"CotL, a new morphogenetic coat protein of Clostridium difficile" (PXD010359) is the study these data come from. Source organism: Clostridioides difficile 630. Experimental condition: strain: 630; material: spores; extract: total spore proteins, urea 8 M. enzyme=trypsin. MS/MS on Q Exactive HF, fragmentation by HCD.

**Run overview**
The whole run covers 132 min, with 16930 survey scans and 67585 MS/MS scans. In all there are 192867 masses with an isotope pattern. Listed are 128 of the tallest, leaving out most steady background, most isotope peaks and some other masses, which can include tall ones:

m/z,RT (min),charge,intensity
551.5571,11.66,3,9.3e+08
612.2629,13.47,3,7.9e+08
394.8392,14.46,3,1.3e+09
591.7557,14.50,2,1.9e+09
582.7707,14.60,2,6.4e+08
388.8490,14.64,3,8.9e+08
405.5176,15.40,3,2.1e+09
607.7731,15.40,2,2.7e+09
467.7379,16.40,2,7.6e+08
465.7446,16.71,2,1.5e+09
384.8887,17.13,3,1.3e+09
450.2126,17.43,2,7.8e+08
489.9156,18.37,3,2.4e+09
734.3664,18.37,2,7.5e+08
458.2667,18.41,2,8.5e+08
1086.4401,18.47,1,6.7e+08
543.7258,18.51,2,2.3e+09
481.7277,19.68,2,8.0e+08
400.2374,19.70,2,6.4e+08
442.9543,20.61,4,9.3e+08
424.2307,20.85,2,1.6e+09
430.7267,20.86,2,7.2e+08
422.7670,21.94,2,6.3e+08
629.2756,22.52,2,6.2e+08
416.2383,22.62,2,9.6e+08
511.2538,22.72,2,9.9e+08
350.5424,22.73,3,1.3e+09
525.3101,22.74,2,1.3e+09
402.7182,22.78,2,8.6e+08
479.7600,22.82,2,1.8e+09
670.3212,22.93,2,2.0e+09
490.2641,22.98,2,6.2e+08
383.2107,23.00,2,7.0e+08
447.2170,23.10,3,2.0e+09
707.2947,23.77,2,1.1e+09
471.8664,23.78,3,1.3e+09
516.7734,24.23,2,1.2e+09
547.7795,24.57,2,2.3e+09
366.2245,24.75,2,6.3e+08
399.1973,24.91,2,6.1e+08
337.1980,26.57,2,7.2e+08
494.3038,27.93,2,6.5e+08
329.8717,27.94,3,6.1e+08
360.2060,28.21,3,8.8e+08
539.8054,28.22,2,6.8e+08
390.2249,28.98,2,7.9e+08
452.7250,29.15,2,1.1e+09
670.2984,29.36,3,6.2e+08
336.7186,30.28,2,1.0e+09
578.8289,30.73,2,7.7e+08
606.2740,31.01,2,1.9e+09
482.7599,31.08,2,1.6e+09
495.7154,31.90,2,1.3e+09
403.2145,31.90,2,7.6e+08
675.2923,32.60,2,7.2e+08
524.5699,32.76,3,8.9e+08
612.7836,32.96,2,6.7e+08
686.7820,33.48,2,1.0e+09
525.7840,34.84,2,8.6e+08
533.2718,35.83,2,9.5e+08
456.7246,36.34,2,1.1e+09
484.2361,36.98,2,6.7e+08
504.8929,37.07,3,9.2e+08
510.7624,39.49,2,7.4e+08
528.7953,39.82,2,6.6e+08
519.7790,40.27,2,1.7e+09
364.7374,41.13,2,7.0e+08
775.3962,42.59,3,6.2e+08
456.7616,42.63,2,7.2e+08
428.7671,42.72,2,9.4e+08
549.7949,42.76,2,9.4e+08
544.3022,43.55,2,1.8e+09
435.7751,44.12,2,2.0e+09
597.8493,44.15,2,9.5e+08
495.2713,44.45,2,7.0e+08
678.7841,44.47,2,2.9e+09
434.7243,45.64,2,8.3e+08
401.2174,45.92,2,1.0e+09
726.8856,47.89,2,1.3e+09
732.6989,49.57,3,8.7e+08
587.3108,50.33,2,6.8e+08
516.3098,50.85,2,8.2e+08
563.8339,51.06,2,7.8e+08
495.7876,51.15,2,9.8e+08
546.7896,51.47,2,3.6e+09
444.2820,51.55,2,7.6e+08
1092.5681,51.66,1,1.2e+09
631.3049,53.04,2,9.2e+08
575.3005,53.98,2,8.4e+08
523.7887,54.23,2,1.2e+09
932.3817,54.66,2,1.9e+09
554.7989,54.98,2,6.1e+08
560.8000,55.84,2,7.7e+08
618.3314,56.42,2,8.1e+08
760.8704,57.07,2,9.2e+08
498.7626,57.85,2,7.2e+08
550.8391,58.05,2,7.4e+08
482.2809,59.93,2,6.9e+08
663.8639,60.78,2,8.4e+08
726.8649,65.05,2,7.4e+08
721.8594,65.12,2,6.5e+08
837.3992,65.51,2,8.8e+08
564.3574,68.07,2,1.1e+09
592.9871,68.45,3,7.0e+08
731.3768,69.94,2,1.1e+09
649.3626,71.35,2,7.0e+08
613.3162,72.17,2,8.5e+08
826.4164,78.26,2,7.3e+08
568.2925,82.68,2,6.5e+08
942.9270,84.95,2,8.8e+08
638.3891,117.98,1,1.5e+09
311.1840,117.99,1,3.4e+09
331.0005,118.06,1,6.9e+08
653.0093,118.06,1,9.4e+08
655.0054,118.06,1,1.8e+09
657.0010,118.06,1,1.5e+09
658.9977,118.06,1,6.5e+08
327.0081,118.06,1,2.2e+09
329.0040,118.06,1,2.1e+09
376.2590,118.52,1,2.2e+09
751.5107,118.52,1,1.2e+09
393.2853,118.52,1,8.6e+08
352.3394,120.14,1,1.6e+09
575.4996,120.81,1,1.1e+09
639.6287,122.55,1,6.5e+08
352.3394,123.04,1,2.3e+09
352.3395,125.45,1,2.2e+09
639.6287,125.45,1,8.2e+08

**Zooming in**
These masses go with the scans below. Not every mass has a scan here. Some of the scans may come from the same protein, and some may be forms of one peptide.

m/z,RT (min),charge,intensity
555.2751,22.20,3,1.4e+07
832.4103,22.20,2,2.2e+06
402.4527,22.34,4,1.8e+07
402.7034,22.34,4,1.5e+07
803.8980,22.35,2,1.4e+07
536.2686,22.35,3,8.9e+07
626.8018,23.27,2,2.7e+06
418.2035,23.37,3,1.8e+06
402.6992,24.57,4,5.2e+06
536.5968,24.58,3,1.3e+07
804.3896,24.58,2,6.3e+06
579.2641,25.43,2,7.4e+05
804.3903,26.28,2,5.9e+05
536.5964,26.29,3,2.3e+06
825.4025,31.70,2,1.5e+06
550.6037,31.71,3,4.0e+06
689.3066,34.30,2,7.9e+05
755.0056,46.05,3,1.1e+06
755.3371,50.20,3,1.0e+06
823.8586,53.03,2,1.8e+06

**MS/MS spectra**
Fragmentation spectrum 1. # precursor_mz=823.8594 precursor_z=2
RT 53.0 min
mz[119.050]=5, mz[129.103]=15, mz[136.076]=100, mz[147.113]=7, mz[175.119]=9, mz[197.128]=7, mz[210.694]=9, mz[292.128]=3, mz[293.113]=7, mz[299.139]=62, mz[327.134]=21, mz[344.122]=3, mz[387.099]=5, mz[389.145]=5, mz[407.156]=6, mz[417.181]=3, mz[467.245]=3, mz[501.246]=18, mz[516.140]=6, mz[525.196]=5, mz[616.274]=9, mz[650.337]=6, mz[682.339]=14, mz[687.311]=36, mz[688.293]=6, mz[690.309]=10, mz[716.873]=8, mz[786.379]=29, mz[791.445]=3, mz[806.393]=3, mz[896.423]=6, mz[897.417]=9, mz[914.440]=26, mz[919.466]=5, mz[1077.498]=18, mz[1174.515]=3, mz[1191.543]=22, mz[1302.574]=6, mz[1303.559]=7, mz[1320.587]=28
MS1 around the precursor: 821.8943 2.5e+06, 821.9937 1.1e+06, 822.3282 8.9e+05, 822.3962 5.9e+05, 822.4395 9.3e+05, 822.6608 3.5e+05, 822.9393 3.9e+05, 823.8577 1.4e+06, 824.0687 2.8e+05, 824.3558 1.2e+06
Peptide call: YYENYQVADRYY 0.99
Source protein: Spore coat protein CotA (cotA, Q186G8)
Annotation:
136.08: Y immonium
292.13: internal YQ
293.11: internal YE
299.14: a2
327.13: b2
389.15: internal YEN-H2O
407.16: internal YEN
501.25: y3
616.27: y4
687.31: y5
786.38: y6
896.42: y7-H2O
897.42: y7-NH3
914.44: y7
1077.50: y8
1174.52: y9-NH3
1191.54: y9
1302.57: b10
1303.56: y10-NH3
1320.59: y10

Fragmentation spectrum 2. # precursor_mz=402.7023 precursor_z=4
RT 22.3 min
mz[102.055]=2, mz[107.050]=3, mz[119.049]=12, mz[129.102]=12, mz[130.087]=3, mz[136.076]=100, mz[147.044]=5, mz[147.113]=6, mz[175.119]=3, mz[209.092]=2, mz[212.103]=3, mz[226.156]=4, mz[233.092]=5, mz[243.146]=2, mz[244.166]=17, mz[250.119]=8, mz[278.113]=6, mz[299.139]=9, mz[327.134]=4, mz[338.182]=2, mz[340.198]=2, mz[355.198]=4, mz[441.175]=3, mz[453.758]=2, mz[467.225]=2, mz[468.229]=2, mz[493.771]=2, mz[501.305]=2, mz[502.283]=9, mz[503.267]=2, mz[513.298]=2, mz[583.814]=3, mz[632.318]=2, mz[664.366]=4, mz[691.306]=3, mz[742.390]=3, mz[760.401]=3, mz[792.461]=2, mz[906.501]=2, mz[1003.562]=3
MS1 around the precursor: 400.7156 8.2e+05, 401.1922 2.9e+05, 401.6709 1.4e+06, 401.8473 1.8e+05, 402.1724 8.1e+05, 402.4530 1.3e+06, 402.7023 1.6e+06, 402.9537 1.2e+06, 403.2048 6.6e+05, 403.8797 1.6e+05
Peptide call: YYNYPNKYKEPK picked at isotope +1 0.99
Source protein: Spore coat protein CotA (cotA, Q186G8)
Annotation:
102.06: E immonium
129.10: y1-H2O
130.09: y1-NH3
136.08: Y immonium
147.11: y1
212.10: internal PN
226.16: y2-H2O
243.15: internal NK
244.17: y2
250.12: internal YN-CO
278.11: internal YN
299.14: a2
327.13: b2
340.20: internal PNK
355.20: y3-H2O
441.18: b3
453.76: y7++
493.77: y8-NH3++
501.31: y4
502.28: y8++
583.81: y9++
632.32: y10-NH3++
664.37: y5
760.40: internal PNKYKE
792.46: y6
906.50: y7
1003.56: y8

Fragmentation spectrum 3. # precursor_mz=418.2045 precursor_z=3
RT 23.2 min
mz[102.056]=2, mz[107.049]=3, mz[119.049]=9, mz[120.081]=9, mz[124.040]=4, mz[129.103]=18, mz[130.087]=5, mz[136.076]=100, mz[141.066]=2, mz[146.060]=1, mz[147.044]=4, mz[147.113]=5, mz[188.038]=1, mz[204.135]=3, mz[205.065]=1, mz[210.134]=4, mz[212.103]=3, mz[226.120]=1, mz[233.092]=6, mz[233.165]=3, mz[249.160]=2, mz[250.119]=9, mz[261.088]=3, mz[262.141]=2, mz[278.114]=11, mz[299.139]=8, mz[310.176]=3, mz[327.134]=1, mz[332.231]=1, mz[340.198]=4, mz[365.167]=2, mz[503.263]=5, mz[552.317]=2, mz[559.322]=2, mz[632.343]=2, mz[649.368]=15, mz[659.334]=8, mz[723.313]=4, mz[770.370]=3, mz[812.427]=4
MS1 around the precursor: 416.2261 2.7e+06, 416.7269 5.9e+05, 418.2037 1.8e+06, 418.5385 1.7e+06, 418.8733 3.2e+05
Peptide call: YYNYPNKYK 0.99
Source protein: Spore coat protein CotA (cotA, Q186G8)
Annotation:
129.10: y1-H2O
130.09: y1-NH3
136.08: Y immonium
147.11: y1
212.10: internal PN
250.12: internal YN-CO
278.11: internal YN
299.14: a2
310.18: y2
327.13: b2
340.20: internal PNK
503.26: internal YPNK
552.32: y4
632.34: y5-NH3
649.37: y5
812.43: y6

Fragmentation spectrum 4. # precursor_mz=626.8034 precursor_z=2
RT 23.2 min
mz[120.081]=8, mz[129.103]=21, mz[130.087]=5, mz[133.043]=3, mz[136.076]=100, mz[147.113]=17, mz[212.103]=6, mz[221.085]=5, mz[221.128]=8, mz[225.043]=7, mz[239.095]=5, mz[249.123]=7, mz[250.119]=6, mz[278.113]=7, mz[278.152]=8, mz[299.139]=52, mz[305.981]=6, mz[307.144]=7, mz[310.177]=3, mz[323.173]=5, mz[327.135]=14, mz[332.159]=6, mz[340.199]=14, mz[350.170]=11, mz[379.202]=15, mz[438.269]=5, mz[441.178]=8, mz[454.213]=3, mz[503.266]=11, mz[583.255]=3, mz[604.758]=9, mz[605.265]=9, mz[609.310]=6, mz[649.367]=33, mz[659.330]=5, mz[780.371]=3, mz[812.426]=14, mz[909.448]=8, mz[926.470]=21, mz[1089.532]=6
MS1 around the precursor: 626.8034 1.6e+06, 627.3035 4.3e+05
The same neutral mass as scan 3, in a different charge state and at about the same time. Shared peaks include that scan's b2, y1, y2, y5 and y6.
Peptide call: YYNYPNKYK 0.99
Source protein: Spore coat protein CotA (cotA, Q186G8)
Annotation:
129.10: y1-H2O
130.09: y1-NH3
136.08: Y immonium
147.11: y1
212.10: internal PN
250.12: internal YN-CO
278.11: internal YN
299.14: a2
310.18: y2
327.14: b2
340.20: internal PNK
438.27: y3
441.18: b3
649.37: y5
812.43: y6
909.45: y7-NH3
926.47: y7
1089.53: y8

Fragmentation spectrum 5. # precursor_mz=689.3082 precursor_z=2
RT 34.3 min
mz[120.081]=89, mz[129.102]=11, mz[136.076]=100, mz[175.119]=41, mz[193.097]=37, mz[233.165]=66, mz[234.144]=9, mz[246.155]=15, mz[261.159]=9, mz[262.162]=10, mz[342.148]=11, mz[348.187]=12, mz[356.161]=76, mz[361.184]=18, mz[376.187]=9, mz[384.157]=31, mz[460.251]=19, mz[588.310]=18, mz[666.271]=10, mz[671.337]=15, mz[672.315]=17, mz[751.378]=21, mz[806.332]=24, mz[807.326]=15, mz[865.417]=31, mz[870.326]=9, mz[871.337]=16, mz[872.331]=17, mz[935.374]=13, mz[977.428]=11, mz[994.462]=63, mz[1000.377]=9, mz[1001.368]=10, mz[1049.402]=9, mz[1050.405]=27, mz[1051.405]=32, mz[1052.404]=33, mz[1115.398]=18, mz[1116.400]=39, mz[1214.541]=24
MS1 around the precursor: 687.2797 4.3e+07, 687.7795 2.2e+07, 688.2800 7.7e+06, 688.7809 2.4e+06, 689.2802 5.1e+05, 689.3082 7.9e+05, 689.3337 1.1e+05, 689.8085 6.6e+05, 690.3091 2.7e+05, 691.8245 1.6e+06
Peptide call: [Carbamidomethyl]-YYENYQVADR 0.40
Source protein: Spore coat protein CotA (cotA, Q186G8), if the peptide is right
Annotation:
136.08: Y immonium
175.12: y1
193.10: a1
356.16: a2
361.18: y3
376.19: y6++
384.16: b2
460.25: y4
588.31: y5
751.38: y6
865.42: y7
977.43: y8-NH3
994.46: y8

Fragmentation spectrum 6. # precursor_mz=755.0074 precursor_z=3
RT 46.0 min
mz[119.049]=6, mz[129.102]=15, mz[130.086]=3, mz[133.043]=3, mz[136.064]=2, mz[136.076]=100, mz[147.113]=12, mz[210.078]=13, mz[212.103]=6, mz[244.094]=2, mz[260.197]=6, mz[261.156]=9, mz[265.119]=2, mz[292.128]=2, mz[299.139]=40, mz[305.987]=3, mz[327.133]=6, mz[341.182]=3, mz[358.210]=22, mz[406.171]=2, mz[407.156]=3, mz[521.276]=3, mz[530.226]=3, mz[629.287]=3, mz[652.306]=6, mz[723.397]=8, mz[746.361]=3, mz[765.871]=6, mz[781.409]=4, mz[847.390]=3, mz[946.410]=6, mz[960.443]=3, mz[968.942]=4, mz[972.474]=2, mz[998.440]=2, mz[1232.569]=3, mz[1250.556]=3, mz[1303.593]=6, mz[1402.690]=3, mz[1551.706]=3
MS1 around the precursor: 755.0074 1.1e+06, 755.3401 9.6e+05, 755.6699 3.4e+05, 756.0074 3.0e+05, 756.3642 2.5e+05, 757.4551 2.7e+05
Against scan 1, this peptide measures about 616.30 Da heavier. Recurring here: scan 1's b2. Shifted by that mass: that scan's y4 to 1232.57 (y9 here), y5 to 1303.59 (y10 here), y6 to 1402.69 (y11 here).
Peptide call: YYENYQVADRYYNYPNK 0.99
Source protein: Spore coat protein CotA (cotA, Q186G8)
Annotation:
129.10: y1-H2O
130.09: y1-NH3
136.08: Y immonium
147.11: y1
212.10: internal PN
244.09: internal EN
261.16: y2
292.13: internal YQ
299.14: a2
327.13: b2
341.18: y3-NH3
358.21: y3
406.17: internal NYQ
407.16: internal YEN
521.28: y4
652.31: y10++
765.87: y12++
847.39: y13++
960.44: y15-NH3++
968.94: y15++
1232.57: y9
1303.59: y10
1402.69: y11

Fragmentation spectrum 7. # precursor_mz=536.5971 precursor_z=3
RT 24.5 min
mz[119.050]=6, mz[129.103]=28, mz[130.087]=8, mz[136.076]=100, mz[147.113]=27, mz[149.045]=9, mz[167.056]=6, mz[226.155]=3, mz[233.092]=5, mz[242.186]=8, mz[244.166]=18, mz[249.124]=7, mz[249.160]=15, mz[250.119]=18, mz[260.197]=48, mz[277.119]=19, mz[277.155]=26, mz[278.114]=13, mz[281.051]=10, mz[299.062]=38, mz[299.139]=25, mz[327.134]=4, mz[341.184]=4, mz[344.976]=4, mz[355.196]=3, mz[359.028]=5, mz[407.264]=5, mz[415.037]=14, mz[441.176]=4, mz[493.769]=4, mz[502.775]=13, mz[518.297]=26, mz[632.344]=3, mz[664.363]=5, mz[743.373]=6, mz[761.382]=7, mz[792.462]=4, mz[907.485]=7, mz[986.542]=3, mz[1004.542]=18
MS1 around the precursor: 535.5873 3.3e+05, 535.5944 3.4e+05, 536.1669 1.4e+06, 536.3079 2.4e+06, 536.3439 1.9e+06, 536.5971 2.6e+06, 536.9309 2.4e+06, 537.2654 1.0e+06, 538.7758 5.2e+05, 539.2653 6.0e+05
Compared with scan 4, this peptide measures about 355.18 Da heavier. The peaks in common include scan 4's b2, b3 and y1. Shifted by that mass: scan 4's y5 to 1004.54 (y8 here).
Peptide call: YYNYPN[Deamidated]KYKEPK 0.99
Source protein: Spore coat protein CotA (cotA, Q186G8)
Annotation:
129.10: y1-H2O
130.09: y1-NH3
136.08: Y immonium
147.11: y1
226.16: y2-H2O
244.17: y2
250.12: internal YN-CO
278.11: internal YN
299.14: a2
327.13: b2
341.18: internal PN[Deamidated]K
355.20: y3-H2O
441.18: b3
493.77: y8-H2O++
502.78: y8++
632.34: internal PN[Deamidated]KYK
664.36: y5
761.38: internal PN[Deamidated]KYKE
792.46: y6
907.49: y7
1004.54: y8

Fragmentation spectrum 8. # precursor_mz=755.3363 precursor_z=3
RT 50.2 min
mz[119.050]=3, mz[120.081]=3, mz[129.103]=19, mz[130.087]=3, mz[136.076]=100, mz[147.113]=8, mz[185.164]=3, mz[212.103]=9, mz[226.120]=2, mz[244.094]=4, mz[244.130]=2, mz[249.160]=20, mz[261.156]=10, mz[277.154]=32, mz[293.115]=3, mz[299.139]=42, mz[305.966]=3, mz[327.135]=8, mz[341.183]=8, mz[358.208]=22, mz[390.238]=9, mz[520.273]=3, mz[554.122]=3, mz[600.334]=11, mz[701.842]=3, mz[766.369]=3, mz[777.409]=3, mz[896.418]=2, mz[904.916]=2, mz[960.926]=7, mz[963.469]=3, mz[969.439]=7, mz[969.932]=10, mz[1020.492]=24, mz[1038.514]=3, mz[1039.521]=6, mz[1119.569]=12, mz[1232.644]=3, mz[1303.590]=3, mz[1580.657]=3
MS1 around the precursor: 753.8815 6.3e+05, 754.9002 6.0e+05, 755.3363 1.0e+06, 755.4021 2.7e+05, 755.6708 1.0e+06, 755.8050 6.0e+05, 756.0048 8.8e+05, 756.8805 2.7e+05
Compared with scan 6, the neutral mass is about 0.99 Da heavier. Shared peaks include scan 6's b2, y1, y2 and y3. Shifted by that mass, divided by the ion's charge: that scan's y12++ to 766.37, y15++ to 969.44.
Peptide call: YYENYQ[Deamidated]VADRYYNYPNK 0.60; YYEN[Deamidated]YQVADRYYNYPNK 0.35
Too few site-determining ions to place the modification firmly.
Source protein: Spore coat protein CotA (cotA, Q186G8)
Annotation for the leading candidate:
129.10: y1-H2O
130.09: y1-NH3
136.08: Y immonium
147.11: y1
212.10: internal PN
244.09: internal EN
244.13: y2-NH3
261.16: y2
293.12: internal YE
299.14: a2
327.14: b2
341.18: y3-NH3
358.21: y3
701.84: y11++
766.37: y12++
904.92: y14++
960.93: y15-NH3++
969.44: y15++
969.93: y15++ isotope

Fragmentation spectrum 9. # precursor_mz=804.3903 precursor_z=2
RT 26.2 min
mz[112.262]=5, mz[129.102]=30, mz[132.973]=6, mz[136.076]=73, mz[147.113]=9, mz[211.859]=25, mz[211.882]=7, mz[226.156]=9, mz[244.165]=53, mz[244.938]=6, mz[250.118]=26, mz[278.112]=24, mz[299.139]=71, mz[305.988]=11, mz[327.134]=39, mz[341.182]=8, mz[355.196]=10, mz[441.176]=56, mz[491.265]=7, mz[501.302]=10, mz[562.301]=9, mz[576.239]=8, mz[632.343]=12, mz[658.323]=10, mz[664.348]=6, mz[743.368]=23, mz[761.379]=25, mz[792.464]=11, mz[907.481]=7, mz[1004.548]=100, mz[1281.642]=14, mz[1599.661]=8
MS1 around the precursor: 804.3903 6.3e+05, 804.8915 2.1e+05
The same neutral mass as scan 7, at another charge, but 2 min later. The peaks in common include scan 7's b2, b3, y1, y2, y6, y7 and y8.
Peptide call: YYNYPN[Deamidated]KYKEPK 0.98
Source protein: Spore coat protein CotA (cotA, Q186G8)
Annotation:
129.10: y1-H2O
136.08: Y immonium
147.11: y1
226.16: y2-H2O
244.17: y2
250.12: internal YN-CO
278.11: internal YN
299.14: a2
327.13: b2
341.18: internal PN[Deamidated]K
355.20: y3-H2O
441.18: b3
501.30: y4
632.34: internal PN[Deamidated]KYK
761.38: internal PN[Deamidated]KYKE
792.46: y6
907.48: y7
1004.55: y8
1281.64: y10

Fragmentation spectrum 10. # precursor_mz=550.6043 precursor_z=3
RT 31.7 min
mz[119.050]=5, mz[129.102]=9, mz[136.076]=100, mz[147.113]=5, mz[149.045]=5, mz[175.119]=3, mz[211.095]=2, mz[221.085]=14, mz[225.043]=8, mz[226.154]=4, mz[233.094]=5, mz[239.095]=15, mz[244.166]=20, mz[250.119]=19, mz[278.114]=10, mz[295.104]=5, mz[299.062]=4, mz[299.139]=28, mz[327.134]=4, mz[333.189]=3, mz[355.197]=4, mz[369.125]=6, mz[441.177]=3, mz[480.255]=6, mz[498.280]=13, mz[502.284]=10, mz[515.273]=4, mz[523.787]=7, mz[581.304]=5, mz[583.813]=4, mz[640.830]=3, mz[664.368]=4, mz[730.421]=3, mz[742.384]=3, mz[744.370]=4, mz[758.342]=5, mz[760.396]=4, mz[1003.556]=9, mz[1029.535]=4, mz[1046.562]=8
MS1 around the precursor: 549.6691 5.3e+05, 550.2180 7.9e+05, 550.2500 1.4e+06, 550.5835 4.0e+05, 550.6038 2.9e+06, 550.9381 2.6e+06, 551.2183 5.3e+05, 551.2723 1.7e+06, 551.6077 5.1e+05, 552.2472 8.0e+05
Compared with scan 7, this peptide measures about 42.02 Da heavier. Shared peaks include that scan's b2, b3, y1, y2 and y5. Shifted by that mass, divided by the ion's charge: scan 7's y8 to 1046.56, y8++ to 523.79.
Peptide call: YYNYPNK[Carbamyl]YKEPK 0.50; [Carbamyl]-YYNYPNKYKEPK 0.30
Too few site-determining ions to place the modification firmly.
Source protein: Spore coat protein CotA (cotA, Q186G8)
Annotation for the leading candidate:
129.10: y1-H2O
136.08: Y immonium
147.11: y1
226.15: y2-H2O
244.17: y2
250.12: internal YN-CO
278.11: internal YN
299.14: a2
327.13: b2
355.20: y3-H2O
441.18: b3
515.27: y8-NH3++
523.79: y8++
664.37: y5
1029.54: y8-NH3
1046.56: y8

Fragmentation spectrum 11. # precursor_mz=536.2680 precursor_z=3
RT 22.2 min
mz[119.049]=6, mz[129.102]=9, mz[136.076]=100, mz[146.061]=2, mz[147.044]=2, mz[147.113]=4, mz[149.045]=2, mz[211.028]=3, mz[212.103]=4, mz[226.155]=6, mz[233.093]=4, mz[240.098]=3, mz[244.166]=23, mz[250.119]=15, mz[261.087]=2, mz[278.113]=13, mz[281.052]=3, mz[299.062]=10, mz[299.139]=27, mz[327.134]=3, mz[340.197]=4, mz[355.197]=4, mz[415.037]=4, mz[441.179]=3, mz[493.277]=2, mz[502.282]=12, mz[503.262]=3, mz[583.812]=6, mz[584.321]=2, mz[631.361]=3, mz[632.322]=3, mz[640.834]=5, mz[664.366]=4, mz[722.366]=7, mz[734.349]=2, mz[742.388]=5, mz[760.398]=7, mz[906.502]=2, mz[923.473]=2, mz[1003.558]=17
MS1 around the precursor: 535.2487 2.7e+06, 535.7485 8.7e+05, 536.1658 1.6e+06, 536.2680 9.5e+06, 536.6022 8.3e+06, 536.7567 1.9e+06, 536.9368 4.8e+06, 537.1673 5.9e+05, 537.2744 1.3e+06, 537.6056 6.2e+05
Compared with scan 9, the neutral mass is about 0.98 Da lighter. Shared peaks include that scan's b2, b3, y1 and y2. Moved by the same mass: that scan's y7 to 906.50, y8 to 1003.56.
Peptide call: YYNYPNKYKEPK 0.99
Source protein: Spore coat protein CotA (cotA, Q186G8)
Annotation:
129.10: y1-H2O
136.08: Y immonium
147.11: y1
212.10: internal PN
226.16: y2-H2O
244.17: y2
250.12: internal YN-CO
278.11: internal YN
299.14: a2
327.13: b2
340.20: internal PNK
355.20: y3-H2O
441.18: b3
493.28: y8-H2O++
502.28: y8++
503.26: internal YPNK
583.81: y9++
631.36: internal PNKYK
632.32: y10-NH3++
640.83: y10++
664.37: y5
722.37: y11++
760.40: internal PNKYKE
906.50: y7
1003.56: y8

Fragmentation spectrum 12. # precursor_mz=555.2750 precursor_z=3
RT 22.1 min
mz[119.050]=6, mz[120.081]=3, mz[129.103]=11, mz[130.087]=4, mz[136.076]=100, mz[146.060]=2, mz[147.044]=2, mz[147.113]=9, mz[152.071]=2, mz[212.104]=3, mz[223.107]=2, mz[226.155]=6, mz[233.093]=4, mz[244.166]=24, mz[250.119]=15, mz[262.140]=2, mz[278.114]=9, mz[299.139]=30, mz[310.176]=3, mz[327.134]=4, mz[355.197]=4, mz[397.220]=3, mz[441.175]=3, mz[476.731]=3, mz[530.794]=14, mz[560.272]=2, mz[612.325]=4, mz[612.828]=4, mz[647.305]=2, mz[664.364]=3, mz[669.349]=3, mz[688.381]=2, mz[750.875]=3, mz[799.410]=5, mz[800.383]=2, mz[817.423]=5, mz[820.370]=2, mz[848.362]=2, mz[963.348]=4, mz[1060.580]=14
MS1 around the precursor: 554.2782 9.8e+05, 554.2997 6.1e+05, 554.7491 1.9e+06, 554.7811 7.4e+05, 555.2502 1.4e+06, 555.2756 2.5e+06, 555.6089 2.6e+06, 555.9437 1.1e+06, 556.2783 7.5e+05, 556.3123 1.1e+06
Compared with scan 11, this peptide measures about 57.02 Da heavier. Shared peaks include scan 11's b2, b3, y1, y2 and y5. Shifted by that mass, divided by the ion's charge: scan 11's y8 to 1060.58, y8++ to 530.79, y9++ to 612.33, y10++ to 669.35, y11++ to 750.88.
Peptide call: YYNYPNK[Carbamidomethyl]YKEPK 0.70
Source protein: Spore coat protein CotA (cotA, Q186G8), if the peptide is right
Annotation:
129.10: y1-H2O
130.09: y1-NH3
136.08: Y immonium
147.11: y1
212.10: internal PN
226.16: y2-H2O
244.17: y2
250.12: internal YN-CO
278.11: internal YN
299.14: a2
327.13: b2
355.20: y3-H2O
397.22: internal PNK[Carbamidomethyl]
441.18: b3
530.79: y8++
612.33: y9++
612.83: y9++ isotope
664.36: y5
669.35: y10++
688.38: internal PNK[Carbamidomethyl]YK
750.88: y11++
817.42: internal PNK[Carbamidomethyl]YKE
1060.58: y8

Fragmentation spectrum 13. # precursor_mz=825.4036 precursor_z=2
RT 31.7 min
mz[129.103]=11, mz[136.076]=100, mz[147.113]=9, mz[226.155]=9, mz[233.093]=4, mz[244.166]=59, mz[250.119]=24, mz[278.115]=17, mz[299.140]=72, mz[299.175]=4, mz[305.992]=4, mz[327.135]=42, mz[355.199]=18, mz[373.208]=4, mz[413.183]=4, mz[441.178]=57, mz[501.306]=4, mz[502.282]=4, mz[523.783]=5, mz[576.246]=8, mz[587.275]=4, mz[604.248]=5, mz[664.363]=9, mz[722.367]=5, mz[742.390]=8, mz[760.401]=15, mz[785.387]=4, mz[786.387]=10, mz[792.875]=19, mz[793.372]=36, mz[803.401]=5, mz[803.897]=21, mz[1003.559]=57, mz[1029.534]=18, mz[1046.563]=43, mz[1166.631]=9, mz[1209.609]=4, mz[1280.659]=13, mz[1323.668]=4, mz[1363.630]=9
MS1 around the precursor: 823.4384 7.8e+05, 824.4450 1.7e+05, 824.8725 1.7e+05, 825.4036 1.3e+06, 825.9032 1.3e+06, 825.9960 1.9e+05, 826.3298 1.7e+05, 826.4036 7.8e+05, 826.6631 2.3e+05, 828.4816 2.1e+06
Against scan 11, the neutral mass is about 43.01 Da heavier. Recurring here: that scan's b2, b3, y1, y2 and y5. Shifted by that mass, divided by the ion's charge: scan 11's y8 to 1046.56, y8++ to 523.78.
Peptide call: YYNYPNK[Carbamyl]YKEPK 0.85
Source protein: Spore coat protein CotA (cotA, Q186G8)
Annotation:
129.10: y1-H2O
136.08: Y immonium
147.11: y1
226.16: y2-H2O
244.17: y2
250.12: internal YN-CO
278.12: internal YN
299.14: a2
327.14: b2
355.20: y3-H2O
373.21: y3
413.18: a3
441.18: b3
501.31: y4
523.78: y8++
576.25: a4
604.25: b4
664.36: y5
803.40: internal PNK[Carbamyl]YKE
1029.53: y8-NH3
1046.56: y8
1323.67: y10

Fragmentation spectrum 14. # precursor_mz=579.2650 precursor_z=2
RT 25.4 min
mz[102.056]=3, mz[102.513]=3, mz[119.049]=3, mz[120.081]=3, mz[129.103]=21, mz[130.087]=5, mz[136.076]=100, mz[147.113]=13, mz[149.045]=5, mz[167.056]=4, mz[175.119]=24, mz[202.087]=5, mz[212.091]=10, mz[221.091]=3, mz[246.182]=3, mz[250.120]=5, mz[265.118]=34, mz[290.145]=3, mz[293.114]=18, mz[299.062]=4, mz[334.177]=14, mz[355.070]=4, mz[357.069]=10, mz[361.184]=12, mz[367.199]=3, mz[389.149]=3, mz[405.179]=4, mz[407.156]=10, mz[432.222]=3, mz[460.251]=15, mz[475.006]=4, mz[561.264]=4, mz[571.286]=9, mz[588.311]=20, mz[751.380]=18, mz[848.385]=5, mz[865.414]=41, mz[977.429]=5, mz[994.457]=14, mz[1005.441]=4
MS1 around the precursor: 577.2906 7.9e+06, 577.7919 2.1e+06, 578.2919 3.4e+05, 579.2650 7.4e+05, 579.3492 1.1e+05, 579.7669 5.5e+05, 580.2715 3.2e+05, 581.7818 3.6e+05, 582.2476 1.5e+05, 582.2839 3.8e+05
Peptide call: YENYQVADR 0.99
Source protein: Spore coat protein CotA (cotA, Q186G8)
Annotation:
102.06: E immonium
136.08: Y immonium
175.12: y1
265.12: a2
290.15: y2
293.11: b2
361.18: y3
389.15: b3-H2O
407.16: b3
460.25: y4
571.29: y5-NH3
588.31: y5
751.38: y6
848.39: y7-NH3
865.41: y7
977.43: y8-NH3
994.46: y8

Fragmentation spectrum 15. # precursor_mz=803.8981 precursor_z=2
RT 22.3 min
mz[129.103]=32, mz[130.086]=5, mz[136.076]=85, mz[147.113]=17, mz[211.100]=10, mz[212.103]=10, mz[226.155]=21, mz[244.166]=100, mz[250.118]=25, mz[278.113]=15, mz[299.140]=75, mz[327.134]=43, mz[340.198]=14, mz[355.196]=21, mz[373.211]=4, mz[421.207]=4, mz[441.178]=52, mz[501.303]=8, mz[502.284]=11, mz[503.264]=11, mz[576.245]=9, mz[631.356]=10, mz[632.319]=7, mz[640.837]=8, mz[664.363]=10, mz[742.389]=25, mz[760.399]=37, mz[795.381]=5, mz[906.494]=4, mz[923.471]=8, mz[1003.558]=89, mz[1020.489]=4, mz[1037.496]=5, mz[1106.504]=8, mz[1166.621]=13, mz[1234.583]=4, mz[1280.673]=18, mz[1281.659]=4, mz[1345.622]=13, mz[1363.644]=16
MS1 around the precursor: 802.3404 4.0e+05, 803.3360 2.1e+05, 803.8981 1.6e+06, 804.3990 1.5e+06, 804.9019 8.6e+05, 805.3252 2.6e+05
The same neutral mass as scan 11, in a different charge state and at about the same time. Recurring here: that scan's b3, y1, y2, y5, y7, y8, y8++ and y10++.
Peptide call: YYNYPNKYKEPK 0.99
Source protein: Spore coat protein CotA (cotA, Q186G8)
Annotation:
129.10: y1-H2O
130.09: y1-NH3
136.08: Y immonium
147.11: y1
212.10: internal PN
226.16: y2-H2O
244.17: y2
250.12: internal YN-CO
278.11: internal YN
299.14: a2
327.13: b2
340.20: internal PNK
355.20: y3-H2O
373.21: y3
421.21: internal YKE
441.18: b3
501.30: y4
502.28: y8++
503.26: internal YPNK
631.36: internal PNKYK
632.32: y10-NH3++
640.84: y10++
664.36: y5
760.40: internal PNKYKE
795.38: p-NH3++
906.49: y7
1003.56: y8
1106.50: b8
1166.62: y9
1234.58: b9
1280.67: y10
1345.62: b10-H2O
1363.64: b10

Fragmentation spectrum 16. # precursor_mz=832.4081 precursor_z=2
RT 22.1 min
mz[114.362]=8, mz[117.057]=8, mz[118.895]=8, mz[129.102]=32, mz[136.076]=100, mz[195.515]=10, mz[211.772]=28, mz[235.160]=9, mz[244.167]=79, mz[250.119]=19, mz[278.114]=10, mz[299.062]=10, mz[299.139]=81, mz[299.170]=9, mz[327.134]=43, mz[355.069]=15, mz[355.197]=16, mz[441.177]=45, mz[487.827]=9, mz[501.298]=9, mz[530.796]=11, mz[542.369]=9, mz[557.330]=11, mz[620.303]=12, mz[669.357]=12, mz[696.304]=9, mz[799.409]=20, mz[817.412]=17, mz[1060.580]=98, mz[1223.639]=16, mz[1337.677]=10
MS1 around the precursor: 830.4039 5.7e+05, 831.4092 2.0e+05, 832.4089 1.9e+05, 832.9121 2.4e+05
Peptide call: YYNYPNK[Carbamidomethyl]YKEPK 0.30; YYNYPNKYK[Carbamidomethyl]EPK 0.10
Too few site-determining ions to place the modification firmly.
Source protein: Spore coat protein CotA (cotA, Q186G8), if the peptide is right
Annotation for the leading candidate:
129.10: y1-H2O
136.08: Y immonium
244.17: y2
250.12: internal YN-CO
278.11: internal YN
299.14: a2
327.13: b2
355.20: y3-H2O
441.18: b3
501.30: y4
530.80: y8++
669.36: y10++
1060.58: y8
1223.64: y9
1337.68: y10

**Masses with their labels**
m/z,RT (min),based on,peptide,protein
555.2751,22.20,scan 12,YYNYPNK[Carbamidomethyl]YKEPK (uncertain),"cotA, if the peptide is right"
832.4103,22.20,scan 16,YYNYPNK[Carbamidomethyl]YKEPK (only a guess),"cotA, if the peptide is right"
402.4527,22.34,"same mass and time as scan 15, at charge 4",YYNYPNKYKEPK,cotA
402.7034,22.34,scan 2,YYNYPNKYKEPK picked at isotope +1,cotA
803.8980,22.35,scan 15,YYNYPNKYKEPK,cotA
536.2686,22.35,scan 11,YYNYPNKYKEPK,cotA
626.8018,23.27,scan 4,YYNYPNKYK,cotA
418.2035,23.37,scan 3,YYNYPNKYK,cotA
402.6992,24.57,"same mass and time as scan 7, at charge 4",YYNYPN[Deamidated]KYKEPK,cotA
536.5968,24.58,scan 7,YYNYPN[Deamidated]KYKEPK,cotA
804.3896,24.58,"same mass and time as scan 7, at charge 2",YYNYPN[Deamidated]KYKEPK,cotA
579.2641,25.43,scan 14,YENYQVADR,cotA
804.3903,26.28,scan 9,YYNYPN[Deamidated]KYKEPK,cotA
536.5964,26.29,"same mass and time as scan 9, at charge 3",YYNYPN[Deamidated]KYKEPK,cotA
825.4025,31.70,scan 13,YYNYPNK[Carbamyl]YKEPK,cotA
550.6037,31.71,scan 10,YYNYPNK[Carbamyl]YKEPK (site uncertain),cotA
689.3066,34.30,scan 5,[Carbamidomethyl]-YYENYQVADR (only a guess),"cotA, if the peptide is right"
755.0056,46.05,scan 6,YYENYQVADRYYNYPNK,cotA
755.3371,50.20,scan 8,YYENYQ[Deamidated]VADRYYNYPNK (site uncertain),cotA
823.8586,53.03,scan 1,YYENYQVADRYY,cotA

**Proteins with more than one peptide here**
- Scans 1, 2, 3, 4, 6, 7, 8, 9, 10, 11, 13, 14 and 15: 5 peptides of Spore coat protein CotA (cotA, Q186G8). These scans cover residues 27-48 of its 305 residues. Scans 5, 12 and 16 may belong here too.